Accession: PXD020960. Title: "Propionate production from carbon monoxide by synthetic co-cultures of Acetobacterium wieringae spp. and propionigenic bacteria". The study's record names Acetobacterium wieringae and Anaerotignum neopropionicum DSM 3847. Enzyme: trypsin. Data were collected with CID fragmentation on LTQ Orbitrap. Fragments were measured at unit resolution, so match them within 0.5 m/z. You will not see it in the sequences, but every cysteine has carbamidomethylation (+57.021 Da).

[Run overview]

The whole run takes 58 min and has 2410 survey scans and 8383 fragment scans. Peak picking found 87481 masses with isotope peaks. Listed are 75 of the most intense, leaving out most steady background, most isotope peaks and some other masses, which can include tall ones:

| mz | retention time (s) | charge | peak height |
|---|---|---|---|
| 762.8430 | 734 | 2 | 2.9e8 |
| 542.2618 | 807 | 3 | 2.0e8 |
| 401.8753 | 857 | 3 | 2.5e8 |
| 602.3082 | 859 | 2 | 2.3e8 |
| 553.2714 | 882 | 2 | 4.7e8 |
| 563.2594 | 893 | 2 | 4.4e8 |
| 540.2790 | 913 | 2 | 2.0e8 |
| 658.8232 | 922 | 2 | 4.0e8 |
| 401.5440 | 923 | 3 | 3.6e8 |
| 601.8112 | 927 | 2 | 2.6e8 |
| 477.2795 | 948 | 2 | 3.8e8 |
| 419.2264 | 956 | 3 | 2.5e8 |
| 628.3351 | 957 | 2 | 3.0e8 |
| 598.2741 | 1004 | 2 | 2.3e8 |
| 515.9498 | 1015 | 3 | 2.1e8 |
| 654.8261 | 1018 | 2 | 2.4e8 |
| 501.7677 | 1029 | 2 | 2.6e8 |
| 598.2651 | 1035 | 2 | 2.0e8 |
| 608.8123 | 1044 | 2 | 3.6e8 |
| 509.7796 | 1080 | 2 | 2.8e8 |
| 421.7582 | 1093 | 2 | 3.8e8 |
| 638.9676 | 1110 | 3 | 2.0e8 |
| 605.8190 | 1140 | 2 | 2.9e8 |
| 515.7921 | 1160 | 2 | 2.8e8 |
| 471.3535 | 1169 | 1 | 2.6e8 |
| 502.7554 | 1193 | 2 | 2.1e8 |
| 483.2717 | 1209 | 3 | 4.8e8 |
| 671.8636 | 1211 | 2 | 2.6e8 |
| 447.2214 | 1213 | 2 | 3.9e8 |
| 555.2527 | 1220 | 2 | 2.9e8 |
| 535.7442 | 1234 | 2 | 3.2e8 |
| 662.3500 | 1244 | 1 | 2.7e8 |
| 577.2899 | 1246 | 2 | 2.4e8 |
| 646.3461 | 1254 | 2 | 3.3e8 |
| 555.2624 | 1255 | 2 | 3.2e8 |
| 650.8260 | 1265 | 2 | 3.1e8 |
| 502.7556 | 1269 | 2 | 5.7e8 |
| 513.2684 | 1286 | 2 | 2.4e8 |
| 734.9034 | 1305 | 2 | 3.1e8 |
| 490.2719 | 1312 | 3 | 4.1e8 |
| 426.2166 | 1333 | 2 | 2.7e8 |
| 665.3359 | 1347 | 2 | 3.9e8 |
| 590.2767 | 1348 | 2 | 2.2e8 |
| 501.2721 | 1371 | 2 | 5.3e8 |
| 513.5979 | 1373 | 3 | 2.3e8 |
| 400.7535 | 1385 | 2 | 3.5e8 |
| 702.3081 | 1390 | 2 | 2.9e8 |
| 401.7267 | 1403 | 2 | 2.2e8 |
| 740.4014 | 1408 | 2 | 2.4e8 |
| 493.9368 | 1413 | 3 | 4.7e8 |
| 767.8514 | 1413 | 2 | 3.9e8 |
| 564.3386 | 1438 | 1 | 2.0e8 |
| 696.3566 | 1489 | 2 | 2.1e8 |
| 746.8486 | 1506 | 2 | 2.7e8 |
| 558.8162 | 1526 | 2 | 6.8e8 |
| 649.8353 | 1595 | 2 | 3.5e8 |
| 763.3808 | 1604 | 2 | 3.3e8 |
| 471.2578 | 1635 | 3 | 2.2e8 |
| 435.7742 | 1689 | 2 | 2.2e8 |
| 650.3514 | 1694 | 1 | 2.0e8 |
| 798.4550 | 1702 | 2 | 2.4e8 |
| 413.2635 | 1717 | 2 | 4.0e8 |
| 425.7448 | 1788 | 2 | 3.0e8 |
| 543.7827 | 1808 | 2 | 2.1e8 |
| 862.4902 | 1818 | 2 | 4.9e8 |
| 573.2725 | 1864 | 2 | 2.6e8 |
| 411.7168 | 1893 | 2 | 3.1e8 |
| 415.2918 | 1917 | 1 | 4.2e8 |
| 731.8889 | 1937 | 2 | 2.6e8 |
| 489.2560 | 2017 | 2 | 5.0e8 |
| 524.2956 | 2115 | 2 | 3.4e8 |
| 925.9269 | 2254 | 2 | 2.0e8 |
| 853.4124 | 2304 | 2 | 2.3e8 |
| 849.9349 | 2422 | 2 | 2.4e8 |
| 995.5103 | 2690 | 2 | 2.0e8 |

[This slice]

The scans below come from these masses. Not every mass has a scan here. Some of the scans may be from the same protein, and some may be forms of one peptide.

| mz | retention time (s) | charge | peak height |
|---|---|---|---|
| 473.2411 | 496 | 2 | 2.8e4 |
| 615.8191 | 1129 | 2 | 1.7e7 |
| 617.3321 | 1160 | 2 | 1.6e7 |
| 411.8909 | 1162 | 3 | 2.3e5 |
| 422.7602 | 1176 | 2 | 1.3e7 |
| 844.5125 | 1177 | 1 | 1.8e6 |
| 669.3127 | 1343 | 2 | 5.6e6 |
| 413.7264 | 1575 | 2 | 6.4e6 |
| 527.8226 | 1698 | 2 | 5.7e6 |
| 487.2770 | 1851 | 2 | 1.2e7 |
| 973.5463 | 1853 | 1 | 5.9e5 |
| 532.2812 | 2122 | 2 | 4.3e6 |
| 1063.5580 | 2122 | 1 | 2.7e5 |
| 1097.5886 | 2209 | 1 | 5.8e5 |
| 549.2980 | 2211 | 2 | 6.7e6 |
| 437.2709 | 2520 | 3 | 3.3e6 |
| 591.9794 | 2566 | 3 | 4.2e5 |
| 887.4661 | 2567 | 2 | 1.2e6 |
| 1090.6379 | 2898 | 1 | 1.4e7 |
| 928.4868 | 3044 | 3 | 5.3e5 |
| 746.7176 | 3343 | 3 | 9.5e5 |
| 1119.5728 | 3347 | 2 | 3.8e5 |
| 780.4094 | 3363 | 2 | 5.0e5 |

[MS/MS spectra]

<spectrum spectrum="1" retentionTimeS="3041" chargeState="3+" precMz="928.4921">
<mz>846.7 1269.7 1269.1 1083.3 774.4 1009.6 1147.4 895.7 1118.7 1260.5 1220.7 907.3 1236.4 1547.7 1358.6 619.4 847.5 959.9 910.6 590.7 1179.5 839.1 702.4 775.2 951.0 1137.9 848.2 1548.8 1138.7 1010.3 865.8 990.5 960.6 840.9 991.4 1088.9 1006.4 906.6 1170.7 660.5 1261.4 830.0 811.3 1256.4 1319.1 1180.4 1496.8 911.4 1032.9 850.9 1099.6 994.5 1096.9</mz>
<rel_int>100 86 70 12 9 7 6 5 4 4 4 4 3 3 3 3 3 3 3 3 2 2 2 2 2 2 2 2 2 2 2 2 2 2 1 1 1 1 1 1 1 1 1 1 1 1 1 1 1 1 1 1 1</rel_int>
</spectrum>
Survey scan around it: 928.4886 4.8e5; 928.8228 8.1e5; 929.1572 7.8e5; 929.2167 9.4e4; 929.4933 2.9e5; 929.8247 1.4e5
Potential peptides:
1) M[Oxidation]VPFGAFVELEPGVDGLVHISQIANK [0.99]
Protein: 4-hydroxy-3-methylbut-2-enyl diphosphate reductase (ispH, A0A136WDG3, Anaerotignum neopropionicum)
Interpreted peaks:
mz,ion
846.7,y24+++
1269.1,y24++
1083.3,y20++
774.4,y15++
1147.4,y22++
895.7,y17++
1118.7,y21++
1220.7,y23++
1236.4,b11
1547.7,y15
619.4,b6
959.9,y18++
910.6,y8
1179.5,y11
839.1,y16++
951.0,y18-H2O++
1548.8,y15 isotope
1180.4,y11 isotope
911.4,y8 isotope

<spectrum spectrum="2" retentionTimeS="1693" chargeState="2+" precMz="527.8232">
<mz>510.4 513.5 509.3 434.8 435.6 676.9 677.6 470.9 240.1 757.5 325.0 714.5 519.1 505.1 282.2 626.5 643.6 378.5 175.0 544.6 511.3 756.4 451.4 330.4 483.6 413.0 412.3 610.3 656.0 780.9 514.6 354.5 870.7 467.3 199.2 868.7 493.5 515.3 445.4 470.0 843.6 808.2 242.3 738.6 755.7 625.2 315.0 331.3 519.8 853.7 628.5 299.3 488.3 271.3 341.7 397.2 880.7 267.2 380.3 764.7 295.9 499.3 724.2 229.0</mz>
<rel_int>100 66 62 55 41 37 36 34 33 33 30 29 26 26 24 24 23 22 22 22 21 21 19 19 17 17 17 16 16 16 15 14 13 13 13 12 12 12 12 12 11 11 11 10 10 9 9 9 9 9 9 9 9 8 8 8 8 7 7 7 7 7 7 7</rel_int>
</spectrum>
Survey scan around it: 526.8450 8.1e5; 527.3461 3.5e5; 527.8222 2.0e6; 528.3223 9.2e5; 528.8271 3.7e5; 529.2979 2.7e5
Potential peptides:
1) GGLIAVVNGVR [0.99]
Protein: 4-hydroxy-3-methylbut-2-enyl diphosphate reductase (ispH, A0A136WDG3, Anaerotignum neopropionicum)
Interpreted peaks:
mz,ion
470.9,y9++
714.5,y7
519.1,prec-H2O++
643.6,y6
175.0,y1
412.3,b5
610.3,b7
493.5,b6-H2O
445.4,y4
880.7,b10
764.7,b9-NH3
499.3,y10++

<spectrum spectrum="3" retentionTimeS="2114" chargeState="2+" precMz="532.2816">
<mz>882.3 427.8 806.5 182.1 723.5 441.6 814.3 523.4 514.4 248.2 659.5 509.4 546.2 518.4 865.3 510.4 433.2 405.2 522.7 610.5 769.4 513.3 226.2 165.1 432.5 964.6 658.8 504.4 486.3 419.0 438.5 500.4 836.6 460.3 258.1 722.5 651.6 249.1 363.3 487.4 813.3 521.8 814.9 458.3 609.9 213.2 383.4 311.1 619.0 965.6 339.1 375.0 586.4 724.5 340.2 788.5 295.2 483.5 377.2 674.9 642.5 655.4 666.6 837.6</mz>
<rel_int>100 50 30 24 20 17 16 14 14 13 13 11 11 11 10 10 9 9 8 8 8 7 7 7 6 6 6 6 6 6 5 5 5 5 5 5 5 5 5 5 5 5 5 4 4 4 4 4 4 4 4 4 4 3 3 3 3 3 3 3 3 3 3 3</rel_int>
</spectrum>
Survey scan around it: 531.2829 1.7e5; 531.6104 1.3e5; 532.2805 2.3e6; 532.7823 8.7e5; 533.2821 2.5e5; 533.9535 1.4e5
Potential peptides:
1) SGLFIHNLY [0.99]
Protein: DUF1015 family protein (ACWI_06130, A0A1F2PLM5)
Interpreted peaks:
mz,ion
882.3,b8
806.5,y6
182.1,y1
523.4,prec-H2O++
659.5,y5
546.2,y4
518.4,b5
405.2,b4
769.4,b7
500.4,b5-H2O
258.1,b3
295.2,y2
655.4,b6

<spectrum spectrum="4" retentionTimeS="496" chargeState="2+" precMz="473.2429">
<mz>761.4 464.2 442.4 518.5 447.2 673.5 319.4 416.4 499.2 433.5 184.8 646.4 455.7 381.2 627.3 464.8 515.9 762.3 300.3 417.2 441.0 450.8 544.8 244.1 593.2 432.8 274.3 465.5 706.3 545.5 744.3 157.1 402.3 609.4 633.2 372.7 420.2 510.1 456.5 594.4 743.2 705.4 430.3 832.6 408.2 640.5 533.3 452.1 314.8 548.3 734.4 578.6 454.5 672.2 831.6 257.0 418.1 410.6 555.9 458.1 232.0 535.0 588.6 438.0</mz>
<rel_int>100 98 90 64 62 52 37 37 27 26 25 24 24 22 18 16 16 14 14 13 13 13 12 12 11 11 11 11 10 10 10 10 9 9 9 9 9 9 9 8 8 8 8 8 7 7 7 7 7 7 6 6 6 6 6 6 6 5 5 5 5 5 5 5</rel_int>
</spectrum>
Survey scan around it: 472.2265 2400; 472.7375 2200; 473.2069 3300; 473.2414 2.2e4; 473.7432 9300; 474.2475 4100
Potential peptides:
1) ALDQAQSGR [0.99]
Protein: Hydantoinase B/oxoprolinase family protein (FXB42_12360, A0A5D0WLE1)
Interpreted peaks:
mz,ion
761.4,y7
464.2,prec-H2O++
518.5,y5
447.2,y4
319.4,y3
499.2,b5
646.4,y6
381.2,y7++
627.3,b6
762.3,y7 isotope
300.3,b3
744.3,y7-NH3
157.1,a2 or y1-H2O
609.4,b6-H2O
430.3,y4-NH3
232.0,y2

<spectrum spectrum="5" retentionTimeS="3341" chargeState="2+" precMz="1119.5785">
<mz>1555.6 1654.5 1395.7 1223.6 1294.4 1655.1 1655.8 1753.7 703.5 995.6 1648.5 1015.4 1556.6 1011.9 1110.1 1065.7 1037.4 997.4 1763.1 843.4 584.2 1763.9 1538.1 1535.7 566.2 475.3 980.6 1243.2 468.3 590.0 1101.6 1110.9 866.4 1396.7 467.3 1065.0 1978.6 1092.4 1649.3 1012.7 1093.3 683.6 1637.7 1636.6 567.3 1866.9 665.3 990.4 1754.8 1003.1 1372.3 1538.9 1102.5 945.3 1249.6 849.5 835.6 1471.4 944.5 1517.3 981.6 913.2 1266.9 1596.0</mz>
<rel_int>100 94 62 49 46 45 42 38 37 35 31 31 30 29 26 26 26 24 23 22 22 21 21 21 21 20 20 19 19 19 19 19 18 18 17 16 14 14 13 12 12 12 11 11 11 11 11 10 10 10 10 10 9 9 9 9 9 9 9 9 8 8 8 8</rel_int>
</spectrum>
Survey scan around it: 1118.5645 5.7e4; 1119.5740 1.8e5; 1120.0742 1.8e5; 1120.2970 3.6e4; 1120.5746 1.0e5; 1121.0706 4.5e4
Potential peptides:
1) SQVGLVVCTAIDEYLDNTIK [0.90]
Protein: DUF1015 family protein (ACWI_06130, A0A1F2PLM5)
Interpreted peaks:
mz,ion
1555.6,y13
1654.5,y14
1395.7,y12
1223.6,y10
1294.4,y11
1753.7,y15
703.5,y6
995.6,y8
1648.5,b15
1015.4,b10
1556.6,y13 isotope
1011.9,y18++
997.4,b10-H2O
843.4,b8
584.2,b6
1763.9,b16
1535.7,b14
566.2,b6-H2O
475.3,y4
468.3,b5-NH3
590.0,y5
866.4,y7
1396.7,y12 isotope
467.3,b5-H2O
1092.4,y9-H2O
1866.9,y16
665.3,b7-H2O
1754.8,y15 isotope
849.5,y7-NH3
944.5,b9

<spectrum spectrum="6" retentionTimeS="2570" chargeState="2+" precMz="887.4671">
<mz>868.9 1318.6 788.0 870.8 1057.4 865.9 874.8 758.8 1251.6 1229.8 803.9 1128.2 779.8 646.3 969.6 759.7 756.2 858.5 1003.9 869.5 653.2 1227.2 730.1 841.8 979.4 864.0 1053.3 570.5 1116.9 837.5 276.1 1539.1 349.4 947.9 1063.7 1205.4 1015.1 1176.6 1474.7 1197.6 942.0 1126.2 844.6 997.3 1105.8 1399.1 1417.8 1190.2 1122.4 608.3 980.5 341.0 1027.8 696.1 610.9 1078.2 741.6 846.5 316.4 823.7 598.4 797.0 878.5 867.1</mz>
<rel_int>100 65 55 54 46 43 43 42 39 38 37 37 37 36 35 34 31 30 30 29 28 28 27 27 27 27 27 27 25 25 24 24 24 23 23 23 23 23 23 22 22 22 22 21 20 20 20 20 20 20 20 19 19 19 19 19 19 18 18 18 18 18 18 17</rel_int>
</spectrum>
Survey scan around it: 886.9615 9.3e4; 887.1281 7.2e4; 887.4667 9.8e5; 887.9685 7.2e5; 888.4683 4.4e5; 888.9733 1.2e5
Potential peptides:
1) AWVVDDETVITGLVEK [0.99]
Protein: DUF1015 family protein (ACWI_06130, A0A1F2PLM5)
Interpreted peaks:
mz,ion
1318.6,y12
758.8,y14++
646.3,y6
858.5,y8
276.1,y2
997.3,b9-H2O
1417.8,y13
878.5,prec-H2O++

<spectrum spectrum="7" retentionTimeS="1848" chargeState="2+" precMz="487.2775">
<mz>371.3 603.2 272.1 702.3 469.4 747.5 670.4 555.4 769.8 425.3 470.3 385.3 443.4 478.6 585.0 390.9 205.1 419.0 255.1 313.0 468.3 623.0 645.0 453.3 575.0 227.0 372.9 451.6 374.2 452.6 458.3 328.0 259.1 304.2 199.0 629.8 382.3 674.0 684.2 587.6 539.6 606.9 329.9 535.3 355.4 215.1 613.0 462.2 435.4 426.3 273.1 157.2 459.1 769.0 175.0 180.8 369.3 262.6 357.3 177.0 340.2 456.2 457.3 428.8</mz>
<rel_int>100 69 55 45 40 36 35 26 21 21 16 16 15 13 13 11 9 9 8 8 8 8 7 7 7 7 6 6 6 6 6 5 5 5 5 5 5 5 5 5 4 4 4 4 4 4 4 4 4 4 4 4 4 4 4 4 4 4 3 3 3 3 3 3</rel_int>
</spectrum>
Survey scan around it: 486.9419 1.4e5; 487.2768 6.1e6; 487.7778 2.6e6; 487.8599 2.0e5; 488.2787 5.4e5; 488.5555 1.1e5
Potential peptides:
1) GFVDAIVPR [0.99]
Protein: Acetyl-coenzyme A carboxylase carboxyl transferase subunit beta (accD, A0A1F2PFQ0)
Interpreted peaks:
mz,ion
371.3,y3
603.2,b6
272.1,y2
702.3,b7
670.4,y6
555.4,y5
385.3,y7++
478.6,prec-H2O++
205.1,b2
419.0,b4
255.1,y2-NH3
304.2,b3
175.0,y1
177.0,a2

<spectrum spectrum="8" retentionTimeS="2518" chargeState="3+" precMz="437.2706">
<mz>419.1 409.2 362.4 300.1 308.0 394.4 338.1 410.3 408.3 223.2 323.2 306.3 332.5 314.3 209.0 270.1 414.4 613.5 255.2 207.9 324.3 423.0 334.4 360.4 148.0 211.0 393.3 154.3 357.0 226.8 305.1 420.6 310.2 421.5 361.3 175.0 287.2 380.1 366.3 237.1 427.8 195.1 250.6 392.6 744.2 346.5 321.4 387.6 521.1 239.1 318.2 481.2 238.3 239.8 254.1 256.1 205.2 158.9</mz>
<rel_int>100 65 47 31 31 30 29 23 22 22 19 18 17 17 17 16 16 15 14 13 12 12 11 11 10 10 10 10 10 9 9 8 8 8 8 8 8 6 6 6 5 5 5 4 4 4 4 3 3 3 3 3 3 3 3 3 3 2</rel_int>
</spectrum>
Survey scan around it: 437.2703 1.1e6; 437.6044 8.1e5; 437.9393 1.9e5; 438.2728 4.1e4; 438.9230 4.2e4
Potential peptides: unknown

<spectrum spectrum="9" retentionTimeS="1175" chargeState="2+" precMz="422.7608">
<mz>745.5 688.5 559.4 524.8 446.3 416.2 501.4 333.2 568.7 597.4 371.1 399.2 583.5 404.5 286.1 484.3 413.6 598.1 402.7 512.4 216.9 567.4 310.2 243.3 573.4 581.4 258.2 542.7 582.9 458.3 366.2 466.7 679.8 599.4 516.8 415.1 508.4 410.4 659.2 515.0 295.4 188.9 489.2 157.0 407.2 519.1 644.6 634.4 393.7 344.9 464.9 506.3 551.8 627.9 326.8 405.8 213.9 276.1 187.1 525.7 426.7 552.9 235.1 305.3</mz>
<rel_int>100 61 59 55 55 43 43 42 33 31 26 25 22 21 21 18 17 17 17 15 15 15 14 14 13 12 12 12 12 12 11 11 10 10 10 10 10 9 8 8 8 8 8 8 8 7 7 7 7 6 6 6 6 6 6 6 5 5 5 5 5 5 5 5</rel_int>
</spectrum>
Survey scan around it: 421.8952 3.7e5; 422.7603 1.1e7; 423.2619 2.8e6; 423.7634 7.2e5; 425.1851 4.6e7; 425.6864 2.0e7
Potential peptides:
1) VGEIISVK [0.99]
Protein: 4-hydroxy-3-methylbut-2-enyl diphosphate reductase (ispH, A0A136WDG3, Anaerotignum neopropionicum)
Interpreted peaks:
mz,ion
745.5,y7
688.5,y6
559.4,y5
446.3,y4
333.2,y3
399.2,b4
286.1,b3
512.4,b5
581.4,b6-H2O
258.2,a3
599.4,b6
157.0,b2
344.9,y6++

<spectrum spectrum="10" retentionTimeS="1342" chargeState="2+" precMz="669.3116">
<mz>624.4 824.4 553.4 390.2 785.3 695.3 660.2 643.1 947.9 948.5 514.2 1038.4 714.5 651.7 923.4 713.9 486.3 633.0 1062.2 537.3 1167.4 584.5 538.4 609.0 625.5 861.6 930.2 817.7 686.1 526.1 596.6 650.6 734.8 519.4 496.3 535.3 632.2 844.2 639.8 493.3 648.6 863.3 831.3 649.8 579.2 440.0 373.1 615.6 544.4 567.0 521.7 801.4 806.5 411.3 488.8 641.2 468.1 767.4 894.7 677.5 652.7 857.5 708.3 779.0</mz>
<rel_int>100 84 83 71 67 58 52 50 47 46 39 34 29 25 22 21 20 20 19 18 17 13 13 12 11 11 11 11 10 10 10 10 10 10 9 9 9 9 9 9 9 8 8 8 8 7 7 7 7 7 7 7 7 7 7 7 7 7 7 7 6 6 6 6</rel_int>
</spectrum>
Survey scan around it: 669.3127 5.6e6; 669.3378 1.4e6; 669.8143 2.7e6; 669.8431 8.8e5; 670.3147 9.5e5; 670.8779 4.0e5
Potential peptides:
1) GIEDVEAAYNEK [0.99]
Protein: 4-hydroxy-3-methylbut-2-enyl diphosphate reductase (ispH, A0A136WDG3, Anaerotignum neopropionicum)
Interpreted peaks:
mz,ion
624.4,y5
824.4,y7
553.4,y4
390.2,y3
785.3,b8
695.3,y6
660.2,prec-H2O++
643.1,b6
948.5,b9
514.2,b5
1038.4,y9
923.4,y8
486.3,a5
1167.4,y10
584.5,y10++
625.5,y5 isotope
496.3,b5-H2O
535.3,y4-H2O
373.1,y3-NH3
806.5,y7-H2O
767.4,b8-H2O
677.5,y6-H2O

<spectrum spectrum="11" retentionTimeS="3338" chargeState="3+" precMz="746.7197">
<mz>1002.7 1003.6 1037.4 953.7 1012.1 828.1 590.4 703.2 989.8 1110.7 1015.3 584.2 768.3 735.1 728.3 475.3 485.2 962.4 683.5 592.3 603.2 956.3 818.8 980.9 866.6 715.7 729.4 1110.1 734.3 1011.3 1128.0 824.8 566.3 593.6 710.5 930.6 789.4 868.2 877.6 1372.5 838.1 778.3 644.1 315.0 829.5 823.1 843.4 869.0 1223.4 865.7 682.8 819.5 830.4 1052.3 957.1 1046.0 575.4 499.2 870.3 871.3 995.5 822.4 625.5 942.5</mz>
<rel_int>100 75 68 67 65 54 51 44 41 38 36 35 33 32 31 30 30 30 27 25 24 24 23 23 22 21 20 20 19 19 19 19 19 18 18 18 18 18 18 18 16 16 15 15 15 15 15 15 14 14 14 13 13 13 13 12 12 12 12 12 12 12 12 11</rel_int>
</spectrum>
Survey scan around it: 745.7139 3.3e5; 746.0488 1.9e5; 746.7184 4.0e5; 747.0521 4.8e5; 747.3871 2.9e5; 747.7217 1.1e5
Same neutral mass as scan 5, in a different charge state and at about the same time. Recurring here: that scan's b8, b10, y4, y5, y6, y7, y8 and y18++.
Potential peptides:
1) SQVGLVVCTAIDEYLDNTIK [0.99]
Protein: DUF1015 family protein (ACWI_06130, A0A1F2PLM5)
Interpreted peaks:
mz,ion
1012.1,y18++
828.1,y14++
590.4,y5
703.2,y6
989.8,b18++
1110.7,y9
1015.3,b10
584.2,b6
768.3,b14++
475.3,y4
485.2,b5
962.4,y17++
683.5,b7
866.6,y7
566.3,b6-H2O
930.6,b17-H2O++
877.6,y15++
1372.5,b13
778.3,y13++
843.4,b8
995.5,y8

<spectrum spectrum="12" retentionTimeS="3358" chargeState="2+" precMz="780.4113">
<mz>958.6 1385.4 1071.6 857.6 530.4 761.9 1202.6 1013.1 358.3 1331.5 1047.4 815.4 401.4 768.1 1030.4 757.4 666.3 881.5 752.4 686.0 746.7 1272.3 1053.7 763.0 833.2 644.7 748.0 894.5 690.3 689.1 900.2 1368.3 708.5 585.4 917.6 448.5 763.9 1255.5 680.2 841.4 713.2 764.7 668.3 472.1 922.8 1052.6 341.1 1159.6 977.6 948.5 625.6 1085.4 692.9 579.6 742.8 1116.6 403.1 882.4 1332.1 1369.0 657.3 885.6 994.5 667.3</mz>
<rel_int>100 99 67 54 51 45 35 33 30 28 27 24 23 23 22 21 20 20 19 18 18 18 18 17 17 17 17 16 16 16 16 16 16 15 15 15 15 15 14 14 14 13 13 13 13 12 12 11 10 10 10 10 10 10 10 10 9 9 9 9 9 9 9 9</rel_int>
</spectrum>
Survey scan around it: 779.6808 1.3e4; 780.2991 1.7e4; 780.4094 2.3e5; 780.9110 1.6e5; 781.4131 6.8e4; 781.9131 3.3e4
Potential peptides:
1) NNEMLTDVLELIR [0.50]
2) NNEMITDVLELIR [0.50]
Protein: Hydantoinase B/oxoprolinase family protein (FXB42_12360, A0A5D0WLE1)
Interpreted peaks, assuming the first:
mz,ion
958.6,y8
1385.4,b12
1071.6,y9
857.6,y7
530.4,y4
1202.6,y10
358.3,b3
1331.5,y11
401.4,y3
1030.4,b9
666.3,y11++
1255.5,b11-NH3
472.1,b4-NH3
341.1,b3-NH3
1159.6,b10

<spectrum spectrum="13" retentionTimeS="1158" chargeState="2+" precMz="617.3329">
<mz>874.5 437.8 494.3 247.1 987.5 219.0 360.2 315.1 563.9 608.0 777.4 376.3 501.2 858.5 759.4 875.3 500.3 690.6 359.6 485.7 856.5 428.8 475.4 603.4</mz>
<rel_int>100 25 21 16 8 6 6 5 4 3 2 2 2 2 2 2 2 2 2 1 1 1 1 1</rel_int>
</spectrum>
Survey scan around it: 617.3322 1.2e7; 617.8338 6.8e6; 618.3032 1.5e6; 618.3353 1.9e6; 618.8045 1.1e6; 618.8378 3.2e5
Potential peptides:
1) VFIPSSQVSNR [0.99]
Protein: 4-hydroxy-3-methylbut-2-enyl diphosphate reductase (ispH, A0A136WDG3, Anaerotignum neopropionicum)
Interpreted peaks:
mz,ion
874.5,y8
437.8,y8++
494.3,y9++
247.1,b2
987.5,y9
219.0,a2
360.2,b3
777.4,y7
376.3,y3
858.5,b8
875.3,y8 isotope

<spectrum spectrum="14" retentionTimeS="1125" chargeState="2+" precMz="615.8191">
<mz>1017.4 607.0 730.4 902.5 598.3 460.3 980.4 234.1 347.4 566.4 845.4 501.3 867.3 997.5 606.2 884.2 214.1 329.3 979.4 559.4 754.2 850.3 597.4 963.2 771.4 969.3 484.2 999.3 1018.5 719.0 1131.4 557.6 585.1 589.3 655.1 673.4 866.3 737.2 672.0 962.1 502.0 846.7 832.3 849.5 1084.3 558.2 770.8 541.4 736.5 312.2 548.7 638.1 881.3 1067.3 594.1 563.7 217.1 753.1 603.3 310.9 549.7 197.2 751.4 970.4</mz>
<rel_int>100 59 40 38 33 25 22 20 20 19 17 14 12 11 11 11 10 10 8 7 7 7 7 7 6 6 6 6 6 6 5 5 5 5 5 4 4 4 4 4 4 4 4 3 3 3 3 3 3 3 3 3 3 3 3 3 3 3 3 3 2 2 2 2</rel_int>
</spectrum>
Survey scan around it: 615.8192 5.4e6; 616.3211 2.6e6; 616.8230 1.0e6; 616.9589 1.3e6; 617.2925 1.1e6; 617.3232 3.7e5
Potential peptides:
1) VNDGDGNVLLSK [0.99]
Protein: 4-hydroxy-3-methylbut-2-enyl diphosphate reductase (ispH, A0A136WDG3, Anaerotignum neopropionicum)
Interpreted peaks:
mz,ion
1017.4,y10
607.0,prec-H2O++
730.4,y7
902.5,y9
460.3,y4
980.4,b10-NH3
234.1,y2
347.4,y3
566.4,y11++
845.4,y8
501.3,b5
867.3,b9-NH3
997.5,b10
884.2,b9
214.1,b2
329.3,b3
979.4,b10-H2O
559.4,y5
754.2,b8-NH3
771.4,b8
484.2,b5-NH3
1018.5,y10 isotope
1131.4,y11
673.4,y6
866.3,b9-H2O
558.2,b6
312.2,b3-NH3
217.1,y2-NH3
197.2,b2-NH3

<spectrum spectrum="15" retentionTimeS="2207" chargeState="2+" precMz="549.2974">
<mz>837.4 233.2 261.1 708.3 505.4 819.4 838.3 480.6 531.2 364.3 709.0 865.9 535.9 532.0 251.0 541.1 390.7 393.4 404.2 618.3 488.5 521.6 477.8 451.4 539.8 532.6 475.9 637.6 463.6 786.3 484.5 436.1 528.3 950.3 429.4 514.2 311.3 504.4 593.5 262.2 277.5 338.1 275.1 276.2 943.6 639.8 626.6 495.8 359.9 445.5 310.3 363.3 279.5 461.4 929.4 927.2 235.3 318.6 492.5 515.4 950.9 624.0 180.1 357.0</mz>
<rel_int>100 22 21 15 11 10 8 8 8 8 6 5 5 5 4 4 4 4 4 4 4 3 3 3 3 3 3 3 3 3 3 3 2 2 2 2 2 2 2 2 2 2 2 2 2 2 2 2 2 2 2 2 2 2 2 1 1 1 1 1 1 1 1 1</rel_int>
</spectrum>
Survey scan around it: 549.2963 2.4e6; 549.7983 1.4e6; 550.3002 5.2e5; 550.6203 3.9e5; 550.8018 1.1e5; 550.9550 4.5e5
Potential peptides:
1) FIEDLSVFK [0.99]
Protein: 4-hydroxy-3-methylbut-2-enyl diphosphate reductase (ispH, A0A136WDG3, Anaerotignum neopropionicum)
Interpreted peaks:
mz,ion
837.4,y7
233.2,a2
261.1,b2
708.3,y6
505.4,b4
819.4,y7-H2O
838.3,y7 isotope
393.4,y3
618.3,b5
475.9,y8++
593.5,y5

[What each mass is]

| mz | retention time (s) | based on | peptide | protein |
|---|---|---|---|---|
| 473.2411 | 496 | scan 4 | ALDQAQSGR | Hydantoinase B/oxoprolinase family protein (A0A5D0WLE1) |
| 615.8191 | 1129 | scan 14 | VNDGDGNVLLSK | ispH |
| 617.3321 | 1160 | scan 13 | VFIPSSQVSNR | ispH |
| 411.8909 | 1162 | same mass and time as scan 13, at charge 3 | VFIPSSQVSNR | ispH |
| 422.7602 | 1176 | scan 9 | VGEIISVK | ispH |
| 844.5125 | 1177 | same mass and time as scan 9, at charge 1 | VGEIISVK | ispH |
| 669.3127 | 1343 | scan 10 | GIEDVEAAYNEK | ispH |
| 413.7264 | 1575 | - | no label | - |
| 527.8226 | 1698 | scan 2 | GGLIAVVNGVR | ispH |
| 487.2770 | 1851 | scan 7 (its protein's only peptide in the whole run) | GFVDAIVPR | accD (rests on one peptide) |
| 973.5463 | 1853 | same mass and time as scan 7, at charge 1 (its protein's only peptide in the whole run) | GFVDAIVPR | accD (rests on one peptide) |
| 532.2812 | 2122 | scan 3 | SGLFIHNLY | DUF1015 family protein (A0A1F2PLM5) |
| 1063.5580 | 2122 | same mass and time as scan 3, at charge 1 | SGLFIHNLY | DUF1015 family protein (A0A1F2PLM5) |
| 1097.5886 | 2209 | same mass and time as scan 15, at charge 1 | FIEDLSVFK | ispH |
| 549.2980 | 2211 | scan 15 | FIEDLSVFK | ispH |
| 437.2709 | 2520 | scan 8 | no label | - |
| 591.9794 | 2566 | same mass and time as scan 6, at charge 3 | AWVVDDETVITGLVEK | DUF1015 family protein (A0A1F2PLM5) |
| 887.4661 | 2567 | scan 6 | AWVVDDETVITGLVEK | DUF1015 family protein (A0A1F2PLM5) |
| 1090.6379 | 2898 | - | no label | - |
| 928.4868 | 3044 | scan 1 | M[Oxidation]VPFGAFVELEPGVDGLVHISQIANK | ispH |
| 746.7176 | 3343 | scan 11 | SQVGLVVCTAIDEYLDNTIK | DUF1015 family protein (A0A1F2PLM5) |
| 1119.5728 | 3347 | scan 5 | SQVGLVVCTAIDEYLDNTIK | DUF1015 family protein (A0A1F2PLM5) |
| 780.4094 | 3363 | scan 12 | NNEMLTDVLELIR (I or L uncertain) | Hydantoinase B/oxoprolinase family protein (A0A5D0WLE1) |

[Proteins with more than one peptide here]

- Scans 1, 2, 9, 10, 13, 14 and 15: 7 peptides of 4-hydroxy-3-methylbut-2-enyl diphosphate reductase (ispH, A0A136WDG3, Anaerotignum neopropionicum). These scans cover residues 366-377, 385-396, 409-439, 578-603 and 614-621 of its 661 residues.
- Scans 3, 5, 6 and 11: 3 peptides of DUF1015 family protein (ACWI_06130, A0A1F2PLM5). These scans cover residues 101-120, 184-199 and 406-414 of its 414 residues.
- Scans 4 and 12: 2 peptides of Hydantoinase B/oxoprolinase family protein (FXB42_12360, A0A5D0WLE1). These scans cover residues 160-172 and 351-359 of its 576 residues.